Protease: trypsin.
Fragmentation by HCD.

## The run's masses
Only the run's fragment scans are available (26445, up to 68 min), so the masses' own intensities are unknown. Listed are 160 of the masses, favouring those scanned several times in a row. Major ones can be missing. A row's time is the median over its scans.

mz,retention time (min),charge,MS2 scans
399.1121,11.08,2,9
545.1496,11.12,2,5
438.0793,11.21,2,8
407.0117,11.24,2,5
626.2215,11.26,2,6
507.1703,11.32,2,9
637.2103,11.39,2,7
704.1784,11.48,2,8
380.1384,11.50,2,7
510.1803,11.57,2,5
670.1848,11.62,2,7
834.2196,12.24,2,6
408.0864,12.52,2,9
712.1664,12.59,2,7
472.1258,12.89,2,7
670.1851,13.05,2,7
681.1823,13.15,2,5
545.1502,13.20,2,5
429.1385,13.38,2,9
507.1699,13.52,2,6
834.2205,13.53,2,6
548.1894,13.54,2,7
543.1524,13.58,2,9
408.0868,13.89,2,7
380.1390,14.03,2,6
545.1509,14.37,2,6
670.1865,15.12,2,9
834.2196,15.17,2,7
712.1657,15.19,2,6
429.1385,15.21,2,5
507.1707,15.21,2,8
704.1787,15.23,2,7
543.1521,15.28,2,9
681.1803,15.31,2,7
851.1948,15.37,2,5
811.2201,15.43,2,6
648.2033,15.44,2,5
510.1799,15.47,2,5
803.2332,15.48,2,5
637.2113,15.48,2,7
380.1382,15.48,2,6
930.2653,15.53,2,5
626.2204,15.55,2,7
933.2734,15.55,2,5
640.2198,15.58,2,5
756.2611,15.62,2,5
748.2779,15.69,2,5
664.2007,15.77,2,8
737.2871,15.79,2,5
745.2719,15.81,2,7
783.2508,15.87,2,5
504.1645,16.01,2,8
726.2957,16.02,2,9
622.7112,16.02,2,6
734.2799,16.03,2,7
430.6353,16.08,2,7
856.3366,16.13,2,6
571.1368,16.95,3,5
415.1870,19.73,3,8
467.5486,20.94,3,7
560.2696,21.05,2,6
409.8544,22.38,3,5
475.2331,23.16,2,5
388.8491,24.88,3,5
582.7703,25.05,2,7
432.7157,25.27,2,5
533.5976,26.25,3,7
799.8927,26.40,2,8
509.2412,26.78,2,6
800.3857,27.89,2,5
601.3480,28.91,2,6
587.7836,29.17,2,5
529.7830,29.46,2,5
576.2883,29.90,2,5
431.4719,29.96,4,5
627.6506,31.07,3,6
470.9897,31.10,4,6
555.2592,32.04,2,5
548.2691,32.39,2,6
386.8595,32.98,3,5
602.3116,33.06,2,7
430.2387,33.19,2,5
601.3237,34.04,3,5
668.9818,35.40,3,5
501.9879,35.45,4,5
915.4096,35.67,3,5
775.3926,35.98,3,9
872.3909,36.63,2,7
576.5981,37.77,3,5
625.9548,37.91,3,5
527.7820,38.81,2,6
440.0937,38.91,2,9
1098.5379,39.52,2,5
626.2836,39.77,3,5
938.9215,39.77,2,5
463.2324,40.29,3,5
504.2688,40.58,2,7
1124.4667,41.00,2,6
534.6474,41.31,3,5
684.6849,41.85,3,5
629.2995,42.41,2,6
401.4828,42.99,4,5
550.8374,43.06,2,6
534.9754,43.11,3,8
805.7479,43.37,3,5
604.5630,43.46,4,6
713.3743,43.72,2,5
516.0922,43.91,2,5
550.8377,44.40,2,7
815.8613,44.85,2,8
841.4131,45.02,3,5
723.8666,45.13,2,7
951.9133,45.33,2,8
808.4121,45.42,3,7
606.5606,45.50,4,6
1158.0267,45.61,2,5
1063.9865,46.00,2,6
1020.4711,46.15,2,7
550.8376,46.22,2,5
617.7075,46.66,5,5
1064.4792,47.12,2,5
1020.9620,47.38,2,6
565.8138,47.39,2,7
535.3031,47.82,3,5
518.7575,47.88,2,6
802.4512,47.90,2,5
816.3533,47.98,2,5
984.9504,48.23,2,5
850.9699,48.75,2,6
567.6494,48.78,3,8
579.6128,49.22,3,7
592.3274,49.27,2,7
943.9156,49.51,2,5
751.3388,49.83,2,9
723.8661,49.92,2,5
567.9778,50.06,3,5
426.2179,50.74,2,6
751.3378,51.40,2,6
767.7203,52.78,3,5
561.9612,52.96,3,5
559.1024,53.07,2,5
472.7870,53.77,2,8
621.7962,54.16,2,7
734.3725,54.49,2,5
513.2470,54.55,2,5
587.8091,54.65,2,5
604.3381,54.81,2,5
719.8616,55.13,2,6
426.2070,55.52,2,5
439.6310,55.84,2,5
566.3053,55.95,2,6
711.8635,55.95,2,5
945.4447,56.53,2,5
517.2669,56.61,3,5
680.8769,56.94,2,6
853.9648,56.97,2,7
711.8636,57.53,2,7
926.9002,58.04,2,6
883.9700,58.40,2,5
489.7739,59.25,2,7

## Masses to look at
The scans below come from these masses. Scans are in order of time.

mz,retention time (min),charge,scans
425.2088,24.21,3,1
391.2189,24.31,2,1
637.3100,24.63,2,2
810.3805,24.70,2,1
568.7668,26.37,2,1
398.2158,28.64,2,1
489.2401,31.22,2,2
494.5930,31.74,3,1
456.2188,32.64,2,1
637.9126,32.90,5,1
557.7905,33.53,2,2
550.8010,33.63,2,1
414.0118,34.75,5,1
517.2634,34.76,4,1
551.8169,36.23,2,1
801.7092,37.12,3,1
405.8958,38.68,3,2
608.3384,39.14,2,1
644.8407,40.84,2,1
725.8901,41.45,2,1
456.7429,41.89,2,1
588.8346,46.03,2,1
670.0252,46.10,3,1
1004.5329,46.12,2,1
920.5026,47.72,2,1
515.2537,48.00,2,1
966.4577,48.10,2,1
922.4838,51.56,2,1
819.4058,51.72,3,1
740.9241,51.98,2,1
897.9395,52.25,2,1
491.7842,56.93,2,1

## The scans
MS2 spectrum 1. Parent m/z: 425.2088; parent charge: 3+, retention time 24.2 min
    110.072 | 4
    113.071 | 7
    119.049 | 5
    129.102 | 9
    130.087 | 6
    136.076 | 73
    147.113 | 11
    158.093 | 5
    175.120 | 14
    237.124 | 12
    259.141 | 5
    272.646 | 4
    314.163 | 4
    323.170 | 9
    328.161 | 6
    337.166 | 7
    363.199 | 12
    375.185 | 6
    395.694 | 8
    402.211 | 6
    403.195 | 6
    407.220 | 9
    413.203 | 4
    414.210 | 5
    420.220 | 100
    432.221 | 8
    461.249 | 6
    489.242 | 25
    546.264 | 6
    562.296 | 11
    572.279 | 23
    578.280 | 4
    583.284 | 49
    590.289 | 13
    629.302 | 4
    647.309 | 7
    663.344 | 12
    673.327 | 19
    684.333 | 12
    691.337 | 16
Leading candidate: RSSTGTTYGSTR [0.99]
Peak assignments: imm. Y = 136.08; y1-NH3 = 158.09; y1 = 175.12; y2-NH3 = 259.14; b7-H2O++ = 337.17; y3 = 363.20; y4-H2O = 402.21; y4-NH3 = 403.20; b4-H2O = 414.21; y4 = 420.22; b4 = 432.22; a5 = 461.25; b5 = 489.24; a6 = 562.30; b6-H2O = 572.28; y5 = 583.28; b6 = 590.29; a7 = 663.34; b7-H2O = 673.33; y6 = 684.33; b7 = 691.34

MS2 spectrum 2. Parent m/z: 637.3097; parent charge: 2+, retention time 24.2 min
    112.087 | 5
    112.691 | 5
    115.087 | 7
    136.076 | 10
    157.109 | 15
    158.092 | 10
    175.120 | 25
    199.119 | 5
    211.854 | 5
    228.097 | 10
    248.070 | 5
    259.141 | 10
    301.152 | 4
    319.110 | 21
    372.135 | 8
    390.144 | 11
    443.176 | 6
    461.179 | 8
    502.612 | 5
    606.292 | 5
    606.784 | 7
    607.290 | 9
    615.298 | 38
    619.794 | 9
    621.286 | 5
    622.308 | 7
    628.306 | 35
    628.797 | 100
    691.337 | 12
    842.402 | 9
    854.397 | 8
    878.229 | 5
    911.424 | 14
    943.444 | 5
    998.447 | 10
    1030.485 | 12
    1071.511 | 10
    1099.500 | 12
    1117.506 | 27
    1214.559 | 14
Leading candidate: RSSTGTTYGSTR [0.99]
Peak assignments: imm. R-NH3 = 112.09; imm. Y = 136.08; y1-H2O = 157.11; y1-NH3 = 158.09; y1 = 175.12; y2-NH3 = 259.14; precursor-H2O++ = 628.31; precursor-NH3++ = 628.80; b7 = 691.34; y8 = 842.40; b8 = 854.40; b9 = 911.42; y9 = 943.44; b10 = 998.45; y10 = 1030.49; a11 = 1071.51; b11 = 1099.50; y11 = 1117.51

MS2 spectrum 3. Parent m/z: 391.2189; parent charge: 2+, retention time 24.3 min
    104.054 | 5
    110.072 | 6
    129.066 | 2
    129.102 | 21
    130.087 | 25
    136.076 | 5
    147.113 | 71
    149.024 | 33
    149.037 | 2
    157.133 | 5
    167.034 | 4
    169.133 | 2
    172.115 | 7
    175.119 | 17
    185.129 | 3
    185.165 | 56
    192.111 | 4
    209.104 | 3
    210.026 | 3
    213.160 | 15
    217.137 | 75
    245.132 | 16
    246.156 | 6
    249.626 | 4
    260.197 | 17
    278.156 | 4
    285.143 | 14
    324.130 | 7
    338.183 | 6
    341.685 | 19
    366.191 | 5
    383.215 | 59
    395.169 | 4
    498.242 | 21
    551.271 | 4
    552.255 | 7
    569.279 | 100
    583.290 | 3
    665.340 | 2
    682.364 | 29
Leading candidate: VLADHAR [0.95]
Peak assignments: imm. H = 110.07; internal LA-CO = 157.13; y1 = 175.12; internal LA = 185.13; a2 = 185.17; internal HA = 209.10; b2 = 213.16; y2 = 246.16; y4++ = 249.63; y5++ = 285.14; internal ADH = 324.13; y6++ = 341.69; y3-NH3 = 366.19; y3 = 383.22; internal ADHA = 395.17; y4 = 498.24; y5-H2O = 551.27; y5-NH3 = 552.26; y5 = 569.28; y6-NH3 = 665.34; y6 = 682.36

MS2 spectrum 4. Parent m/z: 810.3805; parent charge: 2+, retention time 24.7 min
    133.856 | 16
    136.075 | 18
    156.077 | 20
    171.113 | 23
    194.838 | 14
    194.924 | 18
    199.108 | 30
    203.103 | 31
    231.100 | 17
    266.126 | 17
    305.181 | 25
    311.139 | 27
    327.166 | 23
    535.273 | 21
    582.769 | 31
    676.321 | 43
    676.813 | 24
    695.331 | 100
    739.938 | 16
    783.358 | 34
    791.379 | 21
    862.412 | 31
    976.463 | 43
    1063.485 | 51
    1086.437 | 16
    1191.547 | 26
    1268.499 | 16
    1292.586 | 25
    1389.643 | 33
Leading candidate: TEPTQSNAQQTESAK [0.99]
Peak assignments: internal PT-CO = 171.11; internal PT = 199.11; a2 = 203.10; b2 = 231.10; y3 = 305.18; y5 = 535.27; y13++ = 695.33; y7 = 791.38; y8 = 862.41; y9 = 976.46; y10 = 1063.49; y11 = 1191.55; y12 = 1292.59; y13 = 1389.64

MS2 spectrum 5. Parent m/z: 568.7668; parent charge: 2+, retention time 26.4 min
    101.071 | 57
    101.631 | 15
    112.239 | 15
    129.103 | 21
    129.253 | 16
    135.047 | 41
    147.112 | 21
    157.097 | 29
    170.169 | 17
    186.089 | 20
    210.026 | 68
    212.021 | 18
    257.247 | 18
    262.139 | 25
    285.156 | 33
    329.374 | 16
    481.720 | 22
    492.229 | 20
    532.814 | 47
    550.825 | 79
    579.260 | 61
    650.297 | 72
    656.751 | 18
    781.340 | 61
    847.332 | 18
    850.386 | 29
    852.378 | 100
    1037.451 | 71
Leading candidate: VGQAMASTEDK [0.99]
Peak assignments: imm. Q = 101.07; a2 = 129.10; y1 = 147.11; b2 = 157.10; internal GQ = 186.09; y2 = 262.14; b3 = 285.16; y9-H2O++ = 481.72; y4 = 492.23; y5 = 579.26; y6 = 650.30; y7 = 781.34; y8 = 852.38; y10 = 1037.45

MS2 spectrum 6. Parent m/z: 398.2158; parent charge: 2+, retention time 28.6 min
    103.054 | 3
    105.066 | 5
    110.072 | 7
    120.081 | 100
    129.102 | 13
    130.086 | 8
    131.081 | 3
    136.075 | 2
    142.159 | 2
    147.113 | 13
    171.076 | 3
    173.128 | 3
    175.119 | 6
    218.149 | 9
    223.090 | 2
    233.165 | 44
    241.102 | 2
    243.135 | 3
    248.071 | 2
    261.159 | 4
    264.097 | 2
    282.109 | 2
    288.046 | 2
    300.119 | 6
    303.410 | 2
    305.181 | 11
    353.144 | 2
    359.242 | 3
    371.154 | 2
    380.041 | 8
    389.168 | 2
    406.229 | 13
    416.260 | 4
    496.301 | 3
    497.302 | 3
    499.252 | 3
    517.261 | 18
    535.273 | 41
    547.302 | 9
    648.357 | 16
Leading candidate: FLETSAK [0.85]; alternatively FIETSAK [0.10]
Leucine and isoleucine cannot be told apart here.
Peak assignments for the first candidate: imm. F = 120.08; y1-H2O = 129.10; y1-NH3 = 130.09; y1 = 147.11; y2 = 218.15; a2 = 233.17; internal LE = 243.14; b2 = 261.16; y3 = 305.18; internal ETSA = 389.17; y4 = 406.23; y5-H2O = 517.26; y5 = 535.27; y6 = 648.36

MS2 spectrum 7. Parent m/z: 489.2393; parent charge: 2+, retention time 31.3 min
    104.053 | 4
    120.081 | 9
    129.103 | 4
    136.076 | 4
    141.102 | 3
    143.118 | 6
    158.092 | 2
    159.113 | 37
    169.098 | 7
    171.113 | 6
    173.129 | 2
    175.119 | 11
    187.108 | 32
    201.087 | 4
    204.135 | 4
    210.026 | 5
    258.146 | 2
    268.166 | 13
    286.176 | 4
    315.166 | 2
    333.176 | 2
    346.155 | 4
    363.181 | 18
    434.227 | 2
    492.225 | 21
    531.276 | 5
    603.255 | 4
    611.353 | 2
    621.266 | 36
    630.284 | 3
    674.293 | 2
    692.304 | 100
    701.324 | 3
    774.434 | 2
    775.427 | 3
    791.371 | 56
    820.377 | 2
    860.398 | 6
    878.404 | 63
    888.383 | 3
Leading candidate: VSVAEEGMR [0.99]
Peak assignments: imm. M = 104.05; internal VA-CO = 143.12; y1-NH3 = 158.09; a2 = 159.11; b2-H2O = 169.10; internal VA = 171.11; y1 = 175.12; b2 = 187.11; internal AE = 201.09; internal SVA = 258.15; b3-H2O = 268.17; b3 = 286.18; y3-NH3 = 346.16; y3 = 363.18; y4 = 492.23; y5-H2O = 603.26; y5 = 621.27; y6-H2O = 674.29; y6 = 692.30; y7 = 791.37; y8-H2O = 860.40; y8 = 878.40

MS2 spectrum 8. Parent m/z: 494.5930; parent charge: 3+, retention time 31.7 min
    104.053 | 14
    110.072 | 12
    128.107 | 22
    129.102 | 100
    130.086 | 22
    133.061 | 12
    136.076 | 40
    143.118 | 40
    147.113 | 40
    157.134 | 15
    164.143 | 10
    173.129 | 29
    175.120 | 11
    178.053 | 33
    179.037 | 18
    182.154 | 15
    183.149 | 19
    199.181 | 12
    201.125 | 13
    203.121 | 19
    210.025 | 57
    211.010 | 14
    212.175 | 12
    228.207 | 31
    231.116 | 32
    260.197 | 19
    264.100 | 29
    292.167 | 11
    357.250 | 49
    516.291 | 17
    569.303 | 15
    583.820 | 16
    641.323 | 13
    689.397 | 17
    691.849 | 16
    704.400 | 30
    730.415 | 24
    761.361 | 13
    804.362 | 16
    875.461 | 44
Leading candidate: VTDYKGNPSYPIK [0.99]
Peak assignments: y1-H2O = 129.10; y1-NH3 = 130.09; imm. Y = 136.08; y1 = 147.11; a2 = 173.13; b2 = 201.13; y2 = 260.20; y3 = 357.25; y10++ = 583.82; y11++ = 641.32; y12++ = 691.85; y6 = 704.40; y8 = 875.46

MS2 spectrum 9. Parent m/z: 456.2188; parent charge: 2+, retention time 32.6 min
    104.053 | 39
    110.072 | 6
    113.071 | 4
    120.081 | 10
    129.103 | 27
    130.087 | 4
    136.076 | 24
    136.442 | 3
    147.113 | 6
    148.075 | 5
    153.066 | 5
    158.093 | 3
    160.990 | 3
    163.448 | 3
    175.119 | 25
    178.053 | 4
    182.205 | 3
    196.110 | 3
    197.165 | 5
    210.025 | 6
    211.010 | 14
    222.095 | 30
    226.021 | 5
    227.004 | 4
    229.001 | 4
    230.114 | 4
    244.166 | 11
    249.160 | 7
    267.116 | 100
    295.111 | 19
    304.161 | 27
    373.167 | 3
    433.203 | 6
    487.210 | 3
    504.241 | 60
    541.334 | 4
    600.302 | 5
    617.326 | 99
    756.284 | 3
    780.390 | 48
Leading candidate: MYIAEER [0.99]
Peak assignments: imm. M = 104.05; imm. Y = 136.08; y1-NH3 = 158.09; y1 = 175.12; a2 = 267.12; b2 = 295.11; y2 = 304.16; y3 = 433.20; y4-NH3 = 487.21; y4 = 504.24; y5-NH3 = 600.30; y5 = 617.33; y6 = 780.39

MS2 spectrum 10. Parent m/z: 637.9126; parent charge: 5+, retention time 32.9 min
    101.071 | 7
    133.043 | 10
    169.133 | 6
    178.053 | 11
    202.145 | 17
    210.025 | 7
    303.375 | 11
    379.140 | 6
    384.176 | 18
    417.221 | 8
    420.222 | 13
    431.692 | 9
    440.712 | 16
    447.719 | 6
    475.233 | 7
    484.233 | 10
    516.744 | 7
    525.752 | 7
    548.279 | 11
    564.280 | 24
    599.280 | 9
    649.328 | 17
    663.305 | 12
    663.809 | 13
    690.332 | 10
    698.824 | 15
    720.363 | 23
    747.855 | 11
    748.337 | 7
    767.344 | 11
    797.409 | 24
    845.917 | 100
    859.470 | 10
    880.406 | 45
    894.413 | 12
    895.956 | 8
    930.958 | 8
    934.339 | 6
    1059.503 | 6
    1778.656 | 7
Leading candidate: HRTENEISTEQAVPVDTLRDPQHDNQR [0.90]
Peak assignments: imm. Q = 101.07; b6++ = 384.18; y3 = 417.22; b7++ = 440.71; y7++ = 447.72; b8-H2O++ = 475.23; b8++ = 484.23; b9-H2O++ = 525.75; y14+++ = 564.28; b10++ = 599.28; b11++ = 663.31; b11++ 13C = 663.81; y11++ = 690.33; b12++ = 698.82; y12++ = 747.86; b6 = 767.34; y14++ = 845.92; y7 = 894.41; y16++ = 930.96; y18++ = 1059.50

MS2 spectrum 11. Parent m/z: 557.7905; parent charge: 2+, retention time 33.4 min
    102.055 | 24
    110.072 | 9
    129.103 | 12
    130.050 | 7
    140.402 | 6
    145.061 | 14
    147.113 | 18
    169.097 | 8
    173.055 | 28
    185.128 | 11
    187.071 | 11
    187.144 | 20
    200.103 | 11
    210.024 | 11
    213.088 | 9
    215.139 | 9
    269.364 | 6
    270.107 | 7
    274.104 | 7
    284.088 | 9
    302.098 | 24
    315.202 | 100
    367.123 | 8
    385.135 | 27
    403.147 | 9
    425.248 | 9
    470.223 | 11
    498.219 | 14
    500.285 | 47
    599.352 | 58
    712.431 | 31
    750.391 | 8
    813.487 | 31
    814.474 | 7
Leading candidate: DGETLVGQPAK [0.99]
Peak assignments: imm. E = 102.06; y1-H2O = 129.10; a2 = 145.06; y1 = 147.11; internal PA = 169.10; b2 = 173.06; internal GE = 187.07; internal TL-CO = 187.14; internal TL = 215.14; a3 = 274.10; b3-H2O = 284.09; b3 = 302.10; y3 = 315.20; b4-H2O = 385.14; b4 = 403.15; y4-H2O = 425.25; b5-H2O = 498.22; y5 = 500.29; y6 = 599.35; y7 = 712.43; y8 = 813.49

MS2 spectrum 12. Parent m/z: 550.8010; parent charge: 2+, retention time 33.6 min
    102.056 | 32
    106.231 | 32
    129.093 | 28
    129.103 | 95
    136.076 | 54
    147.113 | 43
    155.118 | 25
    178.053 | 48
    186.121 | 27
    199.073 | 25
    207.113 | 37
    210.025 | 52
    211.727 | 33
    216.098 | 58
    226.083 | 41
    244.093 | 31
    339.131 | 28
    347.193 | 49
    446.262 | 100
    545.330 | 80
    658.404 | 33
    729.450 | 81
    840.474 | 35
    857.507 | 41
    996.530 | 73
Leading candidate: NEQALVVAEK [0.99]
Peak assignments: imm. E = 102.06; y1-H2O = 129.10; y1 = 147.11; a2 = 216.10; b2-H2O = 226.08; b2 = 244.09; y3 = 347.19; y4 = 446.26; y5 = 545.33; y7 = 729.45; y8-NH3 = 840.47; y8 = 857.51

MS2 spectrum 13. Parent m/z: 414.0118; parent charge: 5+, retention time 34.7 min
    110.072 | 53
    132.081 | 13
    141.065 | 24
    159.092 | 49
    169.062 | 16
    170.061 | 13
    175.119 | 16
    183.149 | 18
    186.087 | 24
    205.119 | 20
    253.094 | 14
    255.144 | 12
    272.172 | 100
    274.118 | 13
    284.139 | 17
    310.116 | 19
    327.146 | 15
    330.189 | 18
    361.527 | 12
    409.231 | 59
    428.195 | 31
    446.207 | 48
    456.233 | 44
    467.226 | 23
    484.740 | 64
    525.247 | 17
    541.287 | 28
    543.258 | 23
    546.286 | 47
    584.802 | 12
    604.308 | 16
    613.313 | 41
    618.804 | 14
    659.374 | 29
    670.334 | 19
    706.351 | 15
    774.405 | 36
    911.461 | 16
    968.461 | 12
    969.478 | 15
Leading candidate: WSATPIANGSLGHDIHHPR [0.99]
Peak assignments: imm. H = 110.07; imm. W = 159.09; y1 = 175.12; internal AN = 186.09; y3++ = 205.12; internal HD = 253.09; y2-NH3 = 255.14; y2 = 272.17; b2 = 274.12; internal GHD = 310.12; b3-H2O = 327.15; y5++ = 330.19; y3 = 409.23; b4-H2O = 428.20; b4 = 446.21; y7++ = 456.23; y8++ = 484.74; b5-H2O = 525.25; y9++ = 541.29; b5 = 543.26; y4 = 546.29; y10++ = 584.80; y11-H2O++ = 604.31; y11++ = 613.31; y5 = 659.37; y12++ = 670.33; y6 = 774.41; y7 = 911.46

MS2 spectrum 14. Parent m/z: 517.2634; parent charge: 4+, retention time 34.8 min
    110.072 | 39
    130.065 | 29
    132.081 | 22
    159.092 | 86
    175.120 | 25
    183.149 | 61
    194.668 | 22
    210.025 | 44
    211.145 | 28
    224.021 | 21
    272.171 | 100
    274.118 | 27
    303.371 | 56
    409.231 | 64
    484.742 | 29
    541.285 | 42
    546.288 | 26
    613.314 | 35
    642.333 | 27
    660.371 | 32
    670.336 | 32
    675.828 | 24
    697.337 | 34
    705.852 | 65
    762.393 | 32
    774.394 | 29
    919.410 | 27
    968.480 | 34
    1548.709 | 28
Same neutral mass as scan 13, in a different charge state and at about the same time. The peaks in common include scan 13's y2, y3, y4, y6, y8++, y9++, y11++ and y12++.
Leading candidate: WSATPIANGSLGHDIHHPR [0.99]
Peak assignments: imm. H = 110.07; imm. W = 159.09; y1 = 175.12; internal PI-CO = 183.15; internal PI = 211.15; y2 = 272.17; b2 = 274.12; y3 = 409.23; y8++ = 484.74; y9++ = 541.29; y4 = 546.29; y11++ = 613.31; y12++ = 670.34; y13-NH3++ = 697.34; y13++ = 705.85; y14++ = 762.39; y6 = 774.39; y8 = 968.48

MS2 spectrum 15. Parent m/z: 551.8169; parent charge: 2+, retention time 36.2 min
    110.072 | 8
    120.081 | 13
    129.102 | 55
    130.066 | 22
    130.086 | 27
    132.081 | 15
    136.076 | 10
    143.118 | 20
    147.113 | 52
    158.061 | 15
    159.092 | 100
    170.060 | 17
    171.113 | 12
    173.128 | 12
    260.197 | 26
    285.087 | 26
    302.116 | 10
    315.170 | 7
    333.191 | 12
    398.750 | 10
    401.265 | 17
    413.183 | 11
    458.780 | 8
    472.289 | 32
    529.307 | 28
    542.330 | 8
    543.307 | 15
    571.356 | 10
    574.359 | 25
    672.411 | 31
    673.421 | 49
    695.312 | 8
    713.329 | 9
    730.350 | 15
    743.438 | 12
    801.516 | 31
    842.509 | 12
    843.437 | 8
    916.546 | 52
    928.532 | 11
Leading candidate: WDKVNSIIK [0.99]
Peak assignments: y1-H2O = 129.10; y1-NH3 = 130.09; y1 = 147.11; imm. W = 159.09; y2 = 260.20; b2 = 302.12; y7++ = 401.27; b3-NH3 = 413.18; y8++ = 458.78; precursor-NH3++ = 543.31; y5 = 574.36; y6 = 673.42; b6-NH3 = 713.33; b6 = 730.35; y7 = 801.52; b7 = 843.44; y8 = 916.55

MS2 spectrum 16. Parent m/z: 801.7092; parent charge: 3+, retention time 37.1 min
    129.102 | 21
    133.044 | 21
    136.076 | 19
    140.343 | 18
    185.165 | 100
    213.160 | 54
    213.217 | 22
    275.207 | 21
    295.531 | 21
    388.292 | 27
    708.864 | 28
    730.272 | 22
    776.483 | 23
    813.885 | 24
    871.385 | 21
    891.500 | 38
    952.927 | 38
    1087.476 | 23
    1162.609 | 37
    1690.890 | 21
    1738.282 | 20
Leading candidate: VIERYDC[+57.0215]SGC[+57.0215]GDVDTSTVIKK picked at isotope +1 [0.90]
Peak assignments: y1-H2O = 129.10; imm. C(cam) = 133.04; imm. Y = 136.08; a2 = 185.17; b2 = 213.16; y2 = 275.21; y3 = 388.29; y7 = 776.48; y15++ = 813.89; y16++ = 871.39; y8 = 891.50; y17++ = 952.93; y11 = 1162.61

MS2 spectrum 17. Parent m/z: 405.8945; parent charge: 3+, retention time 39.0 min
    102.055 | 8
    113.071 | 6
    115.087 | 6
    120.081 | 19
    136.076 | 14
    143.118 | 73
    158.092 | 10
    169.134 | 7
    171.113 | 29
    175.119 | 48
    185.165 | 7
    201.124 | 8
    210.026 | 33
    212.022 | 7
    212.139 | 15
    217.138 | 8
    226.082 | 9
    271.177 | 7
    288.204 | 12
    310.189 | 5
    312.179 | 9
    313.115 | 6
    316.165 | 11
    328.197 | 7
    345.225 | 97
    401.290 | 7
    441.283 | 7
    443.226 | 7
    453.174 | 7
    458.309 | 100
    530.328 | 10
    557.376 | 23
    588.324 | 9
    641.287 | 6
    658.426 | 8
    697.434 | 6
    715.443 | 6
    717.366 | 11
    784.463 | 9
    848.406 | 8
Leading candidate: AVENSGTVIGLR [0.99]
Peak assignments: imm. E = 102.06; a2 = 143.12; y1-NH3 = 158.09; b2 = 171.11; y1 = 175.12; internal TV = 201.12; y2-NH3 = 271.18; y2 = 288.20; y3-NH3 = 328.20; y3 = 345.23; y4-NH3 = 441.28; y4 = 458.31; y5 = 557.38; b7-H2O = 641.29; y6 = 658.43; y7-H2O = 697.43; y7 = 715.44; y8-H2O = 784.46

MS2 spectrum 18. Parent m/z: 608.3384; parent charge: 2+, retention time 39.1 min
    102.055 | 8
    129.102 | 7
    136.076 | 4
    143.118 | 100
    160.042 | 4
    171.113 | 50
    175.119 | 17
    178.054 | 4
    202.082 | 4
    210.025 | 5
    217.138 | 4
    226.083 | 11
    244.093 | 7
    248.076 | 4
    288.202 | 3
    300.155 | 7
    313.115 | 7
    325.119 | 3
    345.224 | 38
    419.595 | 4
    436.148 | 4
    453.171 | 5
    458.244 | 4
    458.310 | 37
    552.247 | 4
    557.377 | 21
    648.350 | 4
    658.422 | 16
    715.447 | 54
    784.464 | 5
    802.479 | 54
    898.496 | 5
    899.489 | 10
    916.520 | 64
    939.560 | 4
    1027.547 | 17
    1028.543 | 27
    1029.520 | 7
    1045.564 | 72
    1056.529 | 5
Same neutral mass as scan 17, in a different charge state and at about the same time. Shared peaks include that scan's b2, y1, y2, y3, y4, y5, y6 and y7.
Leading candidate: AVENSGTVIGLR [0.99]
Peak assignments: imm. E = 102.06; a2 = 143.12; b2 = 171.11; y1 = 175.12; internal NS = 202.08; internal EN-H2O = 226.08; internal EN = 244.09; y2 = 288.20; b3 = 300.16; y3 = 345.22; y4 = 458.31; y5 = 557.38; y6 = 658.42; y7 = 715.45; y8-H2O = 784.46; y8 = 802.48; y9-NH3 = 899.49; y9 = 916.52; y10-H2O = 1027.55; y10-NH3 = 1028.54; y10 = 1045.56

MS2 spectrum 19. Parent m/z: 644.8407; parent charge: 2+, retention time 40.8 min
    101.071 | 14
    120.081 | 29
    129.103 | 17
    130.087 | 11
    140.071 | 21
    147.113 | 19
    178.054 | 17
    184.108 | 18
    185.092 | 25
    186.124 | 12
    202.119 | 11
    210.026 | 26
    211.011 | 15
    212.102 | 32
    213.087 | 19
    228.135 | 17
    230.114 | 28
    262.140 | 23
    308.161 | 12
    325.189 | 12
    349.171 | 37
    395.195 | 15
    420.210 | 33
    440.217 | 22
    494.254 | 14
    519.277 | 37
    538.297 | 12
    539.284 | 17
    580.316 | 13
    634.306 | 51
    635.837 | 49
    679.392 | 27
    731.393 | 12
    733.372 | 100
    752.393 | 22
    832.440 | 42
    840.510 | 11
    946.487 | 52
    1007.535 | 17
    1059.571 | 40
Leading candidate: QTLNVVDVASDK [0.99]
Peak assignments: a1 = 101.07; y1-H2O = 129.10; y1-NH3 = 130.09; y1 = 147.11; a2 = 202.12; b2-H2O = 212.10; b2-NH3 = 213.09; internal LN = 228.14; b2 = 230.11; y2 = 262.14; b3-H2O = 325.19; y3 = 349.17; y4 = 420.21; b4-NH3 = 440.22; y5 = 519.28; b5-H2O = 538.30; b5-NH3 = 539.28; y6 = 634.31; precursor-H2O++ = 635.84; y7 = 733.37; b7-H2O = 752.39; y8 = 832.44; y9 = 946.49; y10 = 1059.57

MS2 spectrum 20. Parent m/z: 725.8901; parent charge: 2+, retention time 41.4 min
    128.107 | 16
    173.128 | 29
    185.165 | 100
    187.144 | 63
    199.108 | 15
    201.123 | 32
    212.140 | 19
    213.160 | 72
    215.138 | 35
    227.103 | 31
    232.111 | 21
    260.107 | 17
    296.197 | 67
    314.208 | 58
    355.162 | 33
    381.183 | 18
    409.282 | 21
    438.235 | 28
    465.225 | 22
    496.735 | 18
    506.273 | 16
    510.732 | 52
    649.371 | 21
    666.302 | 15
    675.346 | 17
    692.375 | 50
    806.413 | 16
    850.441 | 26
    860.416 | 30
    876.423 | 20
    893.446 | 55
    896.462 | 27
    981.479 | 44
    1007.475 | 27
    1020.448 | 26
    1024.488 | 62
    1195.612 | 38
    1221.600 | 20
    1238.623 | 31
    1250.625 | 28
Leading candidate: IVTIMSNPR[+0.9840]QYK [0.85]; alternatively none of these [0.15]
Peak assignments: internal VT-CO = 173.13; a2 = 185.17; internal TI-CO = 187.14; internal VT = 201.12; b2 = 213.16; internal TI = 215.14; b3-H2O = 296.20; b3 = 314.21; b4-H2O = 409.28; y3 = 438.24; y5-NH3 = 675.35; y5 = 692.38; y6 = 806.41; y7-NH3 = 876.42; y7 = 893.45; y8 = 1024.49; y10-NH3 = 1221.60; y10 = 1238.62

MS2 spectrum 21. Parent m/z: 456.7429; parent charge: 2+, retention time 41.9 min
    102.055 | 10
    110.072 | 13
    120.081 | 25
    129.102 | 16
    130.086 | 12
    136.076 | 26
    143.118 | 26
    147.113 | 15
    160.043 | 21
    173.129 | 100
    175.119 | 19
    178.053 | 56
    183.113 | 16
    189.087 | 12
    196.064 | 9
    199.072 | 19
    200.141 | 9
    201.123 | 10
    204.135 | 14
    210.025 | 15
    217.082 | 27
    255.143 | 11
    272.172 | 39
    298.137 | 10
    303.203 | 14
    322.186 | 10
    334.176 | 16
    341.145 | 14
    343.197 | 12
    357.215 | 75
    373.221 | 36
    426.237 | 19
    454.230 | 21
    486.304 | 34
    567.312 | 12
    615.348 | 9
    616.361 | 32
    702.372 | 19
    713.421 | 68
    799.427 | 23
Leading candidate: [-17.0265]-QVSEITPR [0.99]
Peak assignments: imm. E = 102.06; y1 = 175.12; a2 = 183.11; y2-NH3 = 255.14; y2 = 272.17; b3 = 298.14; y3 = 373.22; y4 = 486.30; y5 = 615.35; y6 = 702.37

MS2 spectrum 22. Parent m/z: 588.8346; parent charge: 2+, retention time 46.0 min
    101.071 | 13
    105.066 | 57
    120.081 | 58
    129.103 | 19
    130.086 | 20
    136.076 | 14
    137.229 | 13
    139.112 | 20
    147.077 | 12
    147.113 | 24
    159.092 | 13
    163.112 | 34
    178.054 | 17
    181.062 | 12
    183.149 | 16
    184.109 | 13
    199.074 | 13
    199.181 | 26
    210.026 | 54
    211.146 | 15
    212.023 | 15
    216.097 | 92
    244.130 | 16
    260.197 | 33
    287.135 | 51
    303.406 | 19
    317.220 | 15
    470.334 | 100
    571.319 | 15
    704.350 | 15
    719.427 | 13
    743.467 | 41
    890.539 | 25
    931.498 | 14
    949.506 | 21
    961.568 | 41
Leading candidate: SQAFSSVPILK [0.99]
Peak assignments: imm. Q = 101.07; imm. F = 120.08; y1-H2O = 129.10; y1-NH3 = 130.09; y1 = 147.11; internal PI-CO = 183.15; b2-NH3 = 199.07; internal PI = 211.15; b2 = 216.10; y2 = 260.20; b3 = 287.14; y4 = 470.33; y7 = 743.47; y8 = 890.54; y9 = 961.57

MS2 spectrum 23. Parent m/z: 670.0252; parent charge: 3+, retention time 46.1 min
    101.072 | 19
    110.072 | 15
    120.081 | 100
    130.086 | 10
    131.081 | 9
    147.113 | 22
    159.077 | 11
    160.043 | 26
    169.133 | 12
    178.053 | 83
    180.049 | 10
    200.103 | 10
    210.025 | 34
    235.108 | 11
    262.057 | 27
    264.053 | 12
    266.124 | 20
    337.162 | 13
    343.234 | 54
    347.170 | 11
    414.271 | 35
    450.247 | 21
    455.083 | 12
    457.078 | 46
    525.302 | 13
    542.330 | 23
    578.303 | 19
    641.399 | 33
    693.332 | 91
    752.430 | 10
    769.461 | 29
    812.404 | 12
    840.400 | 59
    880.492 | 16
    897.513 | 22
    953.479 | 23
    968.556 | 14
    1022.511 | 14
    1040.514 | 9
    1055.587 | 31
Leading candidate: HQALQDFLSAQQVQAPVK [0.99]
Peak assignments: imm. Q = 101.07; imm. H = 110.07; imm. F = 120.08; y1-NH3 = 130.09; internal SA-CO = 131.08; y1 = 147.11; internal SA = 159.08; internal QA = 200.10; b2 = 266.12; b3 = 337.16; y3 = 343.23; b6++ = 347.17; y4 = 414.27; b4 = 450.25; y5-NH3 = 525.30; y5 = 542.33; b5 = 578.30; y6 = 641.40; b6 = 693.33; y7-NH3 = 752.43; y7 = 769.46; a7 = 812.40; b7 = 840.40; y8-NH3 = 880.49; y8 = 897.51; b8 = 953.48; y9 = 968.56; b9-H2O = 1022.51; b9 = 1040.51; y10 = 1055.59

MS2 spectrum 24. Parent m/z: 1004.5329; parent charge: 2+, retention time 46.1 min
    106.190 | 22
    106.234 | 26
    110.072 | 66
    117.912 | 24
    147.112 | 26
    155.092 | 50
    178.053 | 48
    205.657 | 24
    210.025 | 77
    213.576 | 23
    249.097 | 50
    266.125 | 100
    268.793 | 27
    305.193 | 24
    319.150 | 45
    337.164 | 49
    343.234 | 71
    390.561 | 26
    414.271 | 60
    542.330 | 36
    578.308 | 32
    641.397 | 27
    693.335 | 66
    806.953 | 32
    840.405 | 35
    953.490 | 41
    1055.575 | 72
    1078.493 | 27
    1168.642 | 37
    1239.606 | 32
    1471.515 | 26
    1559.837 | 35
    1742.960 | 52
The same neutral mass as scan 23, in a different charge state and at about the same time. Recurring here: scan 23's b7, b8, y1, y3, y4, y5, y6 and y10.
Leading candidate: HQALQDFLSAQQVQAPVK [0.99]
Peak assignments: imm. H = 110.07; y1 = 147.11; b2-NH3 = 249.10; b2 = 266.13; b3-H2O = 319.15; b3 = 337.16; y3 = 343.23; y4 = 414.27; y5 = 542.33; b5 = 578.31; y6 = 641.40; b6 = 693.34; b7 = 840.41; b8 = 953.49; y10 = 1055.58; b11 = 1239.61; y16 = 1742.96

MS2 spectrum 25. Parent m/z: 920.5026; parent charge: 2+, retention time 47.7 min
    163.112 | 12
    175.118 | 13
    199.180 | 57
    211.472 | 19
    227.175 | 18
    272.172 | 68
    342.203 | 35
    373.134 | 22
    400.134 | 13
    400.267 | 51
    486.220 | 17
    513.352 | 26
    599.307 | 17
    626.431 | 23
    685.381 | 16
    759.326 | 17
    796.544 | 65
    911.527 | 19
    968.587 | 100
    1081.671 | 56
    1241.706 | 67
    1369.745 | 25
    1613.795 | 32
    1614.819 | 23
Leading candidate: IIDEQC[+57.0215]IGDGLLLKPR [0.99]
Peak assignments: y1 = 175.12; a2 = 199.18; b2 = 227.18; y2 = 272.17; b3 = 342.20; internal DEQ = 373.13; y3 = 400.27; internal IDEQ = 486.22; y4 = 513.35; b5 = 599.31; y5 = 626.43; y12++ = 685.38; b6 = 759.33; y7 = 796.54; y9 = 968.59; y10 = 1081.67; y11 = 1241.71; y12 = 1369.75

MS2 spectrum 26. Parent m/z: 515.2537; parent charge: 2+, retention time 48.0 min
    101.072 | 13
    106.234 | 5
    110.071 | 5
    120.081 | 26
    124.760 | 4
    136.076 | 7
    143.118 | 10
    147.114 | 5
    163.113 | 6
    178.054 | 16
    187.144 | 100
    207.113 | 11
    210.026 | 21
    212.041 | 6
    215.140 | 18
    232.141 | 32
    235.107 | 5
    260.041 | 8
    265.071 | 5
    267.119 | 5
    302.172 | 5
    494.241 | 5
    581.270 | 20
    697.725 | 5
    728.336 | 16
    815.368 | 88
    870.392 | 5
Leading candidate: TLSFSFDGR [0.99]
Peak assignments: imm. F = 120.08; a2 = 187.14; internal SF-CO = 207.11; b2 = 215.14; y2 = 232.14; internal SF = 235.11; b3 = 302.17; y4 = 494.24; y5 = 581.27; y6 = 728.34; y7 = 815.37

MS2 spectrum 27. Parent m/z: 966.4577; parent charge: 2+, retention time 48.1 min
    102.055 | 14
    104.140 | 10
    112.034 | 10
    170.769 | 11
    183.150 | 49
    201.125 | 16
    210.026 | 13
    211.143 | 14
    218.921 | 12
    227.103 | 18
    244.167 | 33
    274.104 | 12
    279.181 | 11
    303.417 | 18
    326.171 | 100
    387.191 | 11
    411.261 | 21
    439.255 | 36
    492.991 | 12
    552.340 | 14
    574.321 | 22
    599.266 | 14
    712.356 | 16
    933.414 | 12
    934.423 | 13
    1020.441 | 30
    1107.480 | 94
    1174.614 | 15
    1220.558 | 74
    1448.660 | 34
Leading candidate: SGEPIDILSSDEDGTTAPK [0.99]
Peak assignments: imm. E = 102.06; internal PI-CO = 183.15; internal LS = 201.13; internal PI = 211.14; internal EP = 227.10; y2 = 244.17; b3 = 274.10; internal PID = 326.17; internal PIDI = 439.26; internal PIDIL = 552.34; y6 = 574.32; b6 = 599.27; b7 = 712.36; y9 = 933.41; y9 13C = 934.42; y10 = 1020.44; y11 = 1107.48; y12 = 1220.56; y14 = 1448.66

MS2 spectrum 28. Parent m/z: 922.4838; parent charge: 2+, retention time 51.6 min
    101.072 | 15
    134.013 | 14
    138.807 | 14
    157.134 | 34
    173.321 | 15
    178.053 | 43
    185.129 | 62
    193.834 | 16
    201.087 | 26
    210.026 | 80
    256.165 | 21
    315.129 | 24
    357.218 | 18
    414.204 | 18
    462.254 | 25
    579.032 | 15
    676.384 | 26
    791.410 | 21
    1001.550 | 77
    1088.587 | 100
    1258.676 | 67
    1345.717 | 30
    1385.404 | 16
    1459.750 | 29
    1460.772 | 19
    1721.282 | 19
Leading candidate: ALAENSGLSPIDTLSEVK [0.99]
Peak assignments: a2 = 157.13; b2 = 185.13; internal AE = 201.09; b3 = 256.17; internal AEN = 315.13; y3-H2O = 357.22; y4 = 462.25; y6 = 676.38; y7 = 791.41; y9 = 1001.55; y10 = 1088.59; y12 = 1258.68; y13 = 1345.72; y14 = 1459.75

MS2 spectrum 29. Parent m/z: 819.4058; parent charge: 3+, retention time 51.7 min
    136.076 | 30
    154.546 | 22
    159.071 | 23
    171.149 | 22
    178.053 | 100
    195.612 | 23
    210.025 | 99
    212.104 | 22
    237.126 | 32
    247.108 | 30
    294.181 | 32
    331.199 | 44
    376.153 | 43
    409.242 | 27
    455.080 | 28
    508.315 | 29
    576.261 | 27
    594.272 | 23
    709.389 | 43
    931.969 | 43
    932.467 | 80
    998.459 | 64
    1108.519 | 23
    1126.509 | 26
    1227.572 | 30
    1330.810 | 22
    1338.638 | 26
Leading candidate: YTEVTPPTLVQTQC[+57.0215]EGGSTLFK [0.90]
Peak assignments: imm. Y = 136.08; a2 = 237.13; b2-H2O = 247.11; y2 = 294.18; b3-H2O = 376.15; internal PPTL = 409.24; y4 = 508.32; b5-H2O = 576.26; b5 = 594.27; y7 = 709.39; y17++ = 931.97; y17++ 13C = 932.47; y9 = 998.46; y10-H2O = 1108.52; y10 = 1126.51; y11 = 1227.57

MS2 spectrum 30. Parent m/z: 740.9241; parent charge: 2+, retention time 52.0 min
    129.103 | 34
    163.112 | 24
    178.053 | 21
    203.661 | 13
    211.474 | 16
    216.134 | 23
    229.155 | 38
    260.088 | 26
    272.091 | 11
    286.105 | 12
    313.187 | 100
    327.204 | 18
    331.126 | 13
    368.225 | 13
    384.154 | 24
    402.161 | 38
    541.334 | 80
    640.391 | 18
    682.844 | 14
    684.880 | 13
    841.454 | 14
Leading candidate: SGDAAIVNLVPSKPL [0.90]
Peak assignments: internal SK = 216.13; y2 = 229.16; b3 = 260.09; internal PSK = 313.19; internal IVN = 327.20; b4 = 331.13; b5-H2O = 384.15; b5 = 402.16; y5 = 541.33

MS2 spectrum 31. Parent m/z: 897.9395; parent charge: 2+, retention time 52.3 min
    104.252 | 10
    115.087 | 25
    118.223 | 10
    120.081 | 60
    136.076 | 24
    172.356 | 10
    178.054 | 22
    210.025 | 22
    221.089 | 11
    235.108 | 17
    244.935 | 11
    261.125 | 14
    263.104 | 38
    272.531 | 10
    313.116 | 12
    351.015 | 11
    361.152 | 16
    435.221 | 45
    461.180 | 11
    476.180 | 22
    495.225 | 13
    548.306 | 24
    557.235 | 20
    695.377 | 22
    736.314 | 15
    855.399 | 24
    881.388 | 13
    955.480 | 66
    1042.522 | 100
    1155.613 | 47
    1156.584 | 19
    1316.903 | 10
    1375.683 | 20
Leading candidate: FDRGYISPYFINSSK picked at isotope +1 [0.90]
Peak assignments: imm. F = 120.08; imm. Y = 136.08; a2 = 235.11; internal PY = 261.13; b2 = 263.10; y4 = 435.22; internal SPYF = 495.23; y5 = 548.31; y6 = 695.38; y8 = 955.48; y9 = 1042.52; y10 = 1155.61; y12 = 1375.68

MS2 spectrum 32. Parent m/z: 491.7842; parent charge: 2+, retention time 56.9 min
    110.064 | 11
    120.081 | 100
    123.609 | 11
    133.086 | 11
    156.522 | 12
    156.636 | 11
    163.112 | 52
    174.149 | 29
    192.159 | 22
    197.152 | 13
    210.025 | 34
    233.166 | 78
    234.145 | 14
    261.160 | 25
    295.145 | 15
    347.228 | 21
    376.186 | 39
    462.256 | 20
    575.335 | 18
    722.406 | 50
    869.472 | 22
Leading candidate: LFFIDISK [0.99]
Peak assignments: imm. F = 120.08; a2 = 233.17; y2 = 234.15; b2 = 261.16; internal FF = 295.15; y3 = 347.23; internal FID = 376.19; y4 = 462.26; y5 = 575.34; y6 = 722.41; y7 = 869.47

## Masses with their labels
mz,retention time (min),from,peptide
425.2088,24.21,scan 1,RSSTGTTYGSTR
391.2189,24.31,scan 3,VLADHAR
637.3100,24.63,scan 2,RSSTGTTYGSTR
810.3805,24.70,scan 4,TEPTQSNAQQTESAK
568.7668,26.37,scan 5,VGQAMASTEDK
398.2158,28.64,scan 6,FLETSAK
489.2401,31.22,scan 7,VSVAEEGMR
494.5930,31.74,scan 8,VTDYKGNPSYPIK
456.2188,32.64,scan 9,MYIAEER
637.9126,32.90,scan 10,HRTENEISTEQAVPVDTLRDPQHDNQR
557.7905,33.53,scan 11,DGETLVGQPAK
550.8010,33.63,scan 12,NEQALVVAEK
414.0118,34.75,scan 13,WSATPIANGSLGHDIHHPR
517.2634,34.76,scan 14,WSATPIANGSLGHDIHHPR
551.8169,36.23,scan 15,WDKVNSIIK
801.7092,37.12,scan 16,VIERYDC[+57.0215]SGC[+57.0215]GDVDTSTVIKK picked at isotope +1
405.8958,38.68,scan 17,AVENSGTVIGLR
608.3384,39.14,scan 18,AVENSGTVIGLR
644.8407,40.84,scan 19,QTLNVVDVASDK
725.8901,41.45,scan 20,IVTIMSNPR[+0.9840]QYK
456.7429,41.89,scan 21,[-17.0265]-QVSEITPR
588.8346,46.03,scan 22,SQAFSSVPILK
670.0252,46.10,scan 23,HQALQDFLSAQQVQAPVK
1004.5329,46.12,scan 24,HQALQDFLSAQQVQAPVK
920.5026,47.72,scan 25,IIDEQC[+57.0215]IGDGLLLKPR
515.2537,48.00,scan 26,TLSFSFDGR
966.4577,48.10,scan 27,SGEPIDILSSDEDGTTAPK
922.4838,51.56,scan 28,ALAENSGLSPIDTLSEVK
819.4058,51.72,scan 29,YTEVTPPTLVQTQC[+57.0215]EGGSTLFK
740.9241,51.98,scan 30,SGDAAIVNLVPSKPL
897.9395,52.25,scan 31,FDRGYISPYFINSSK picked at isotope +1
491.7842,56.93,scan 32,LFFIDISK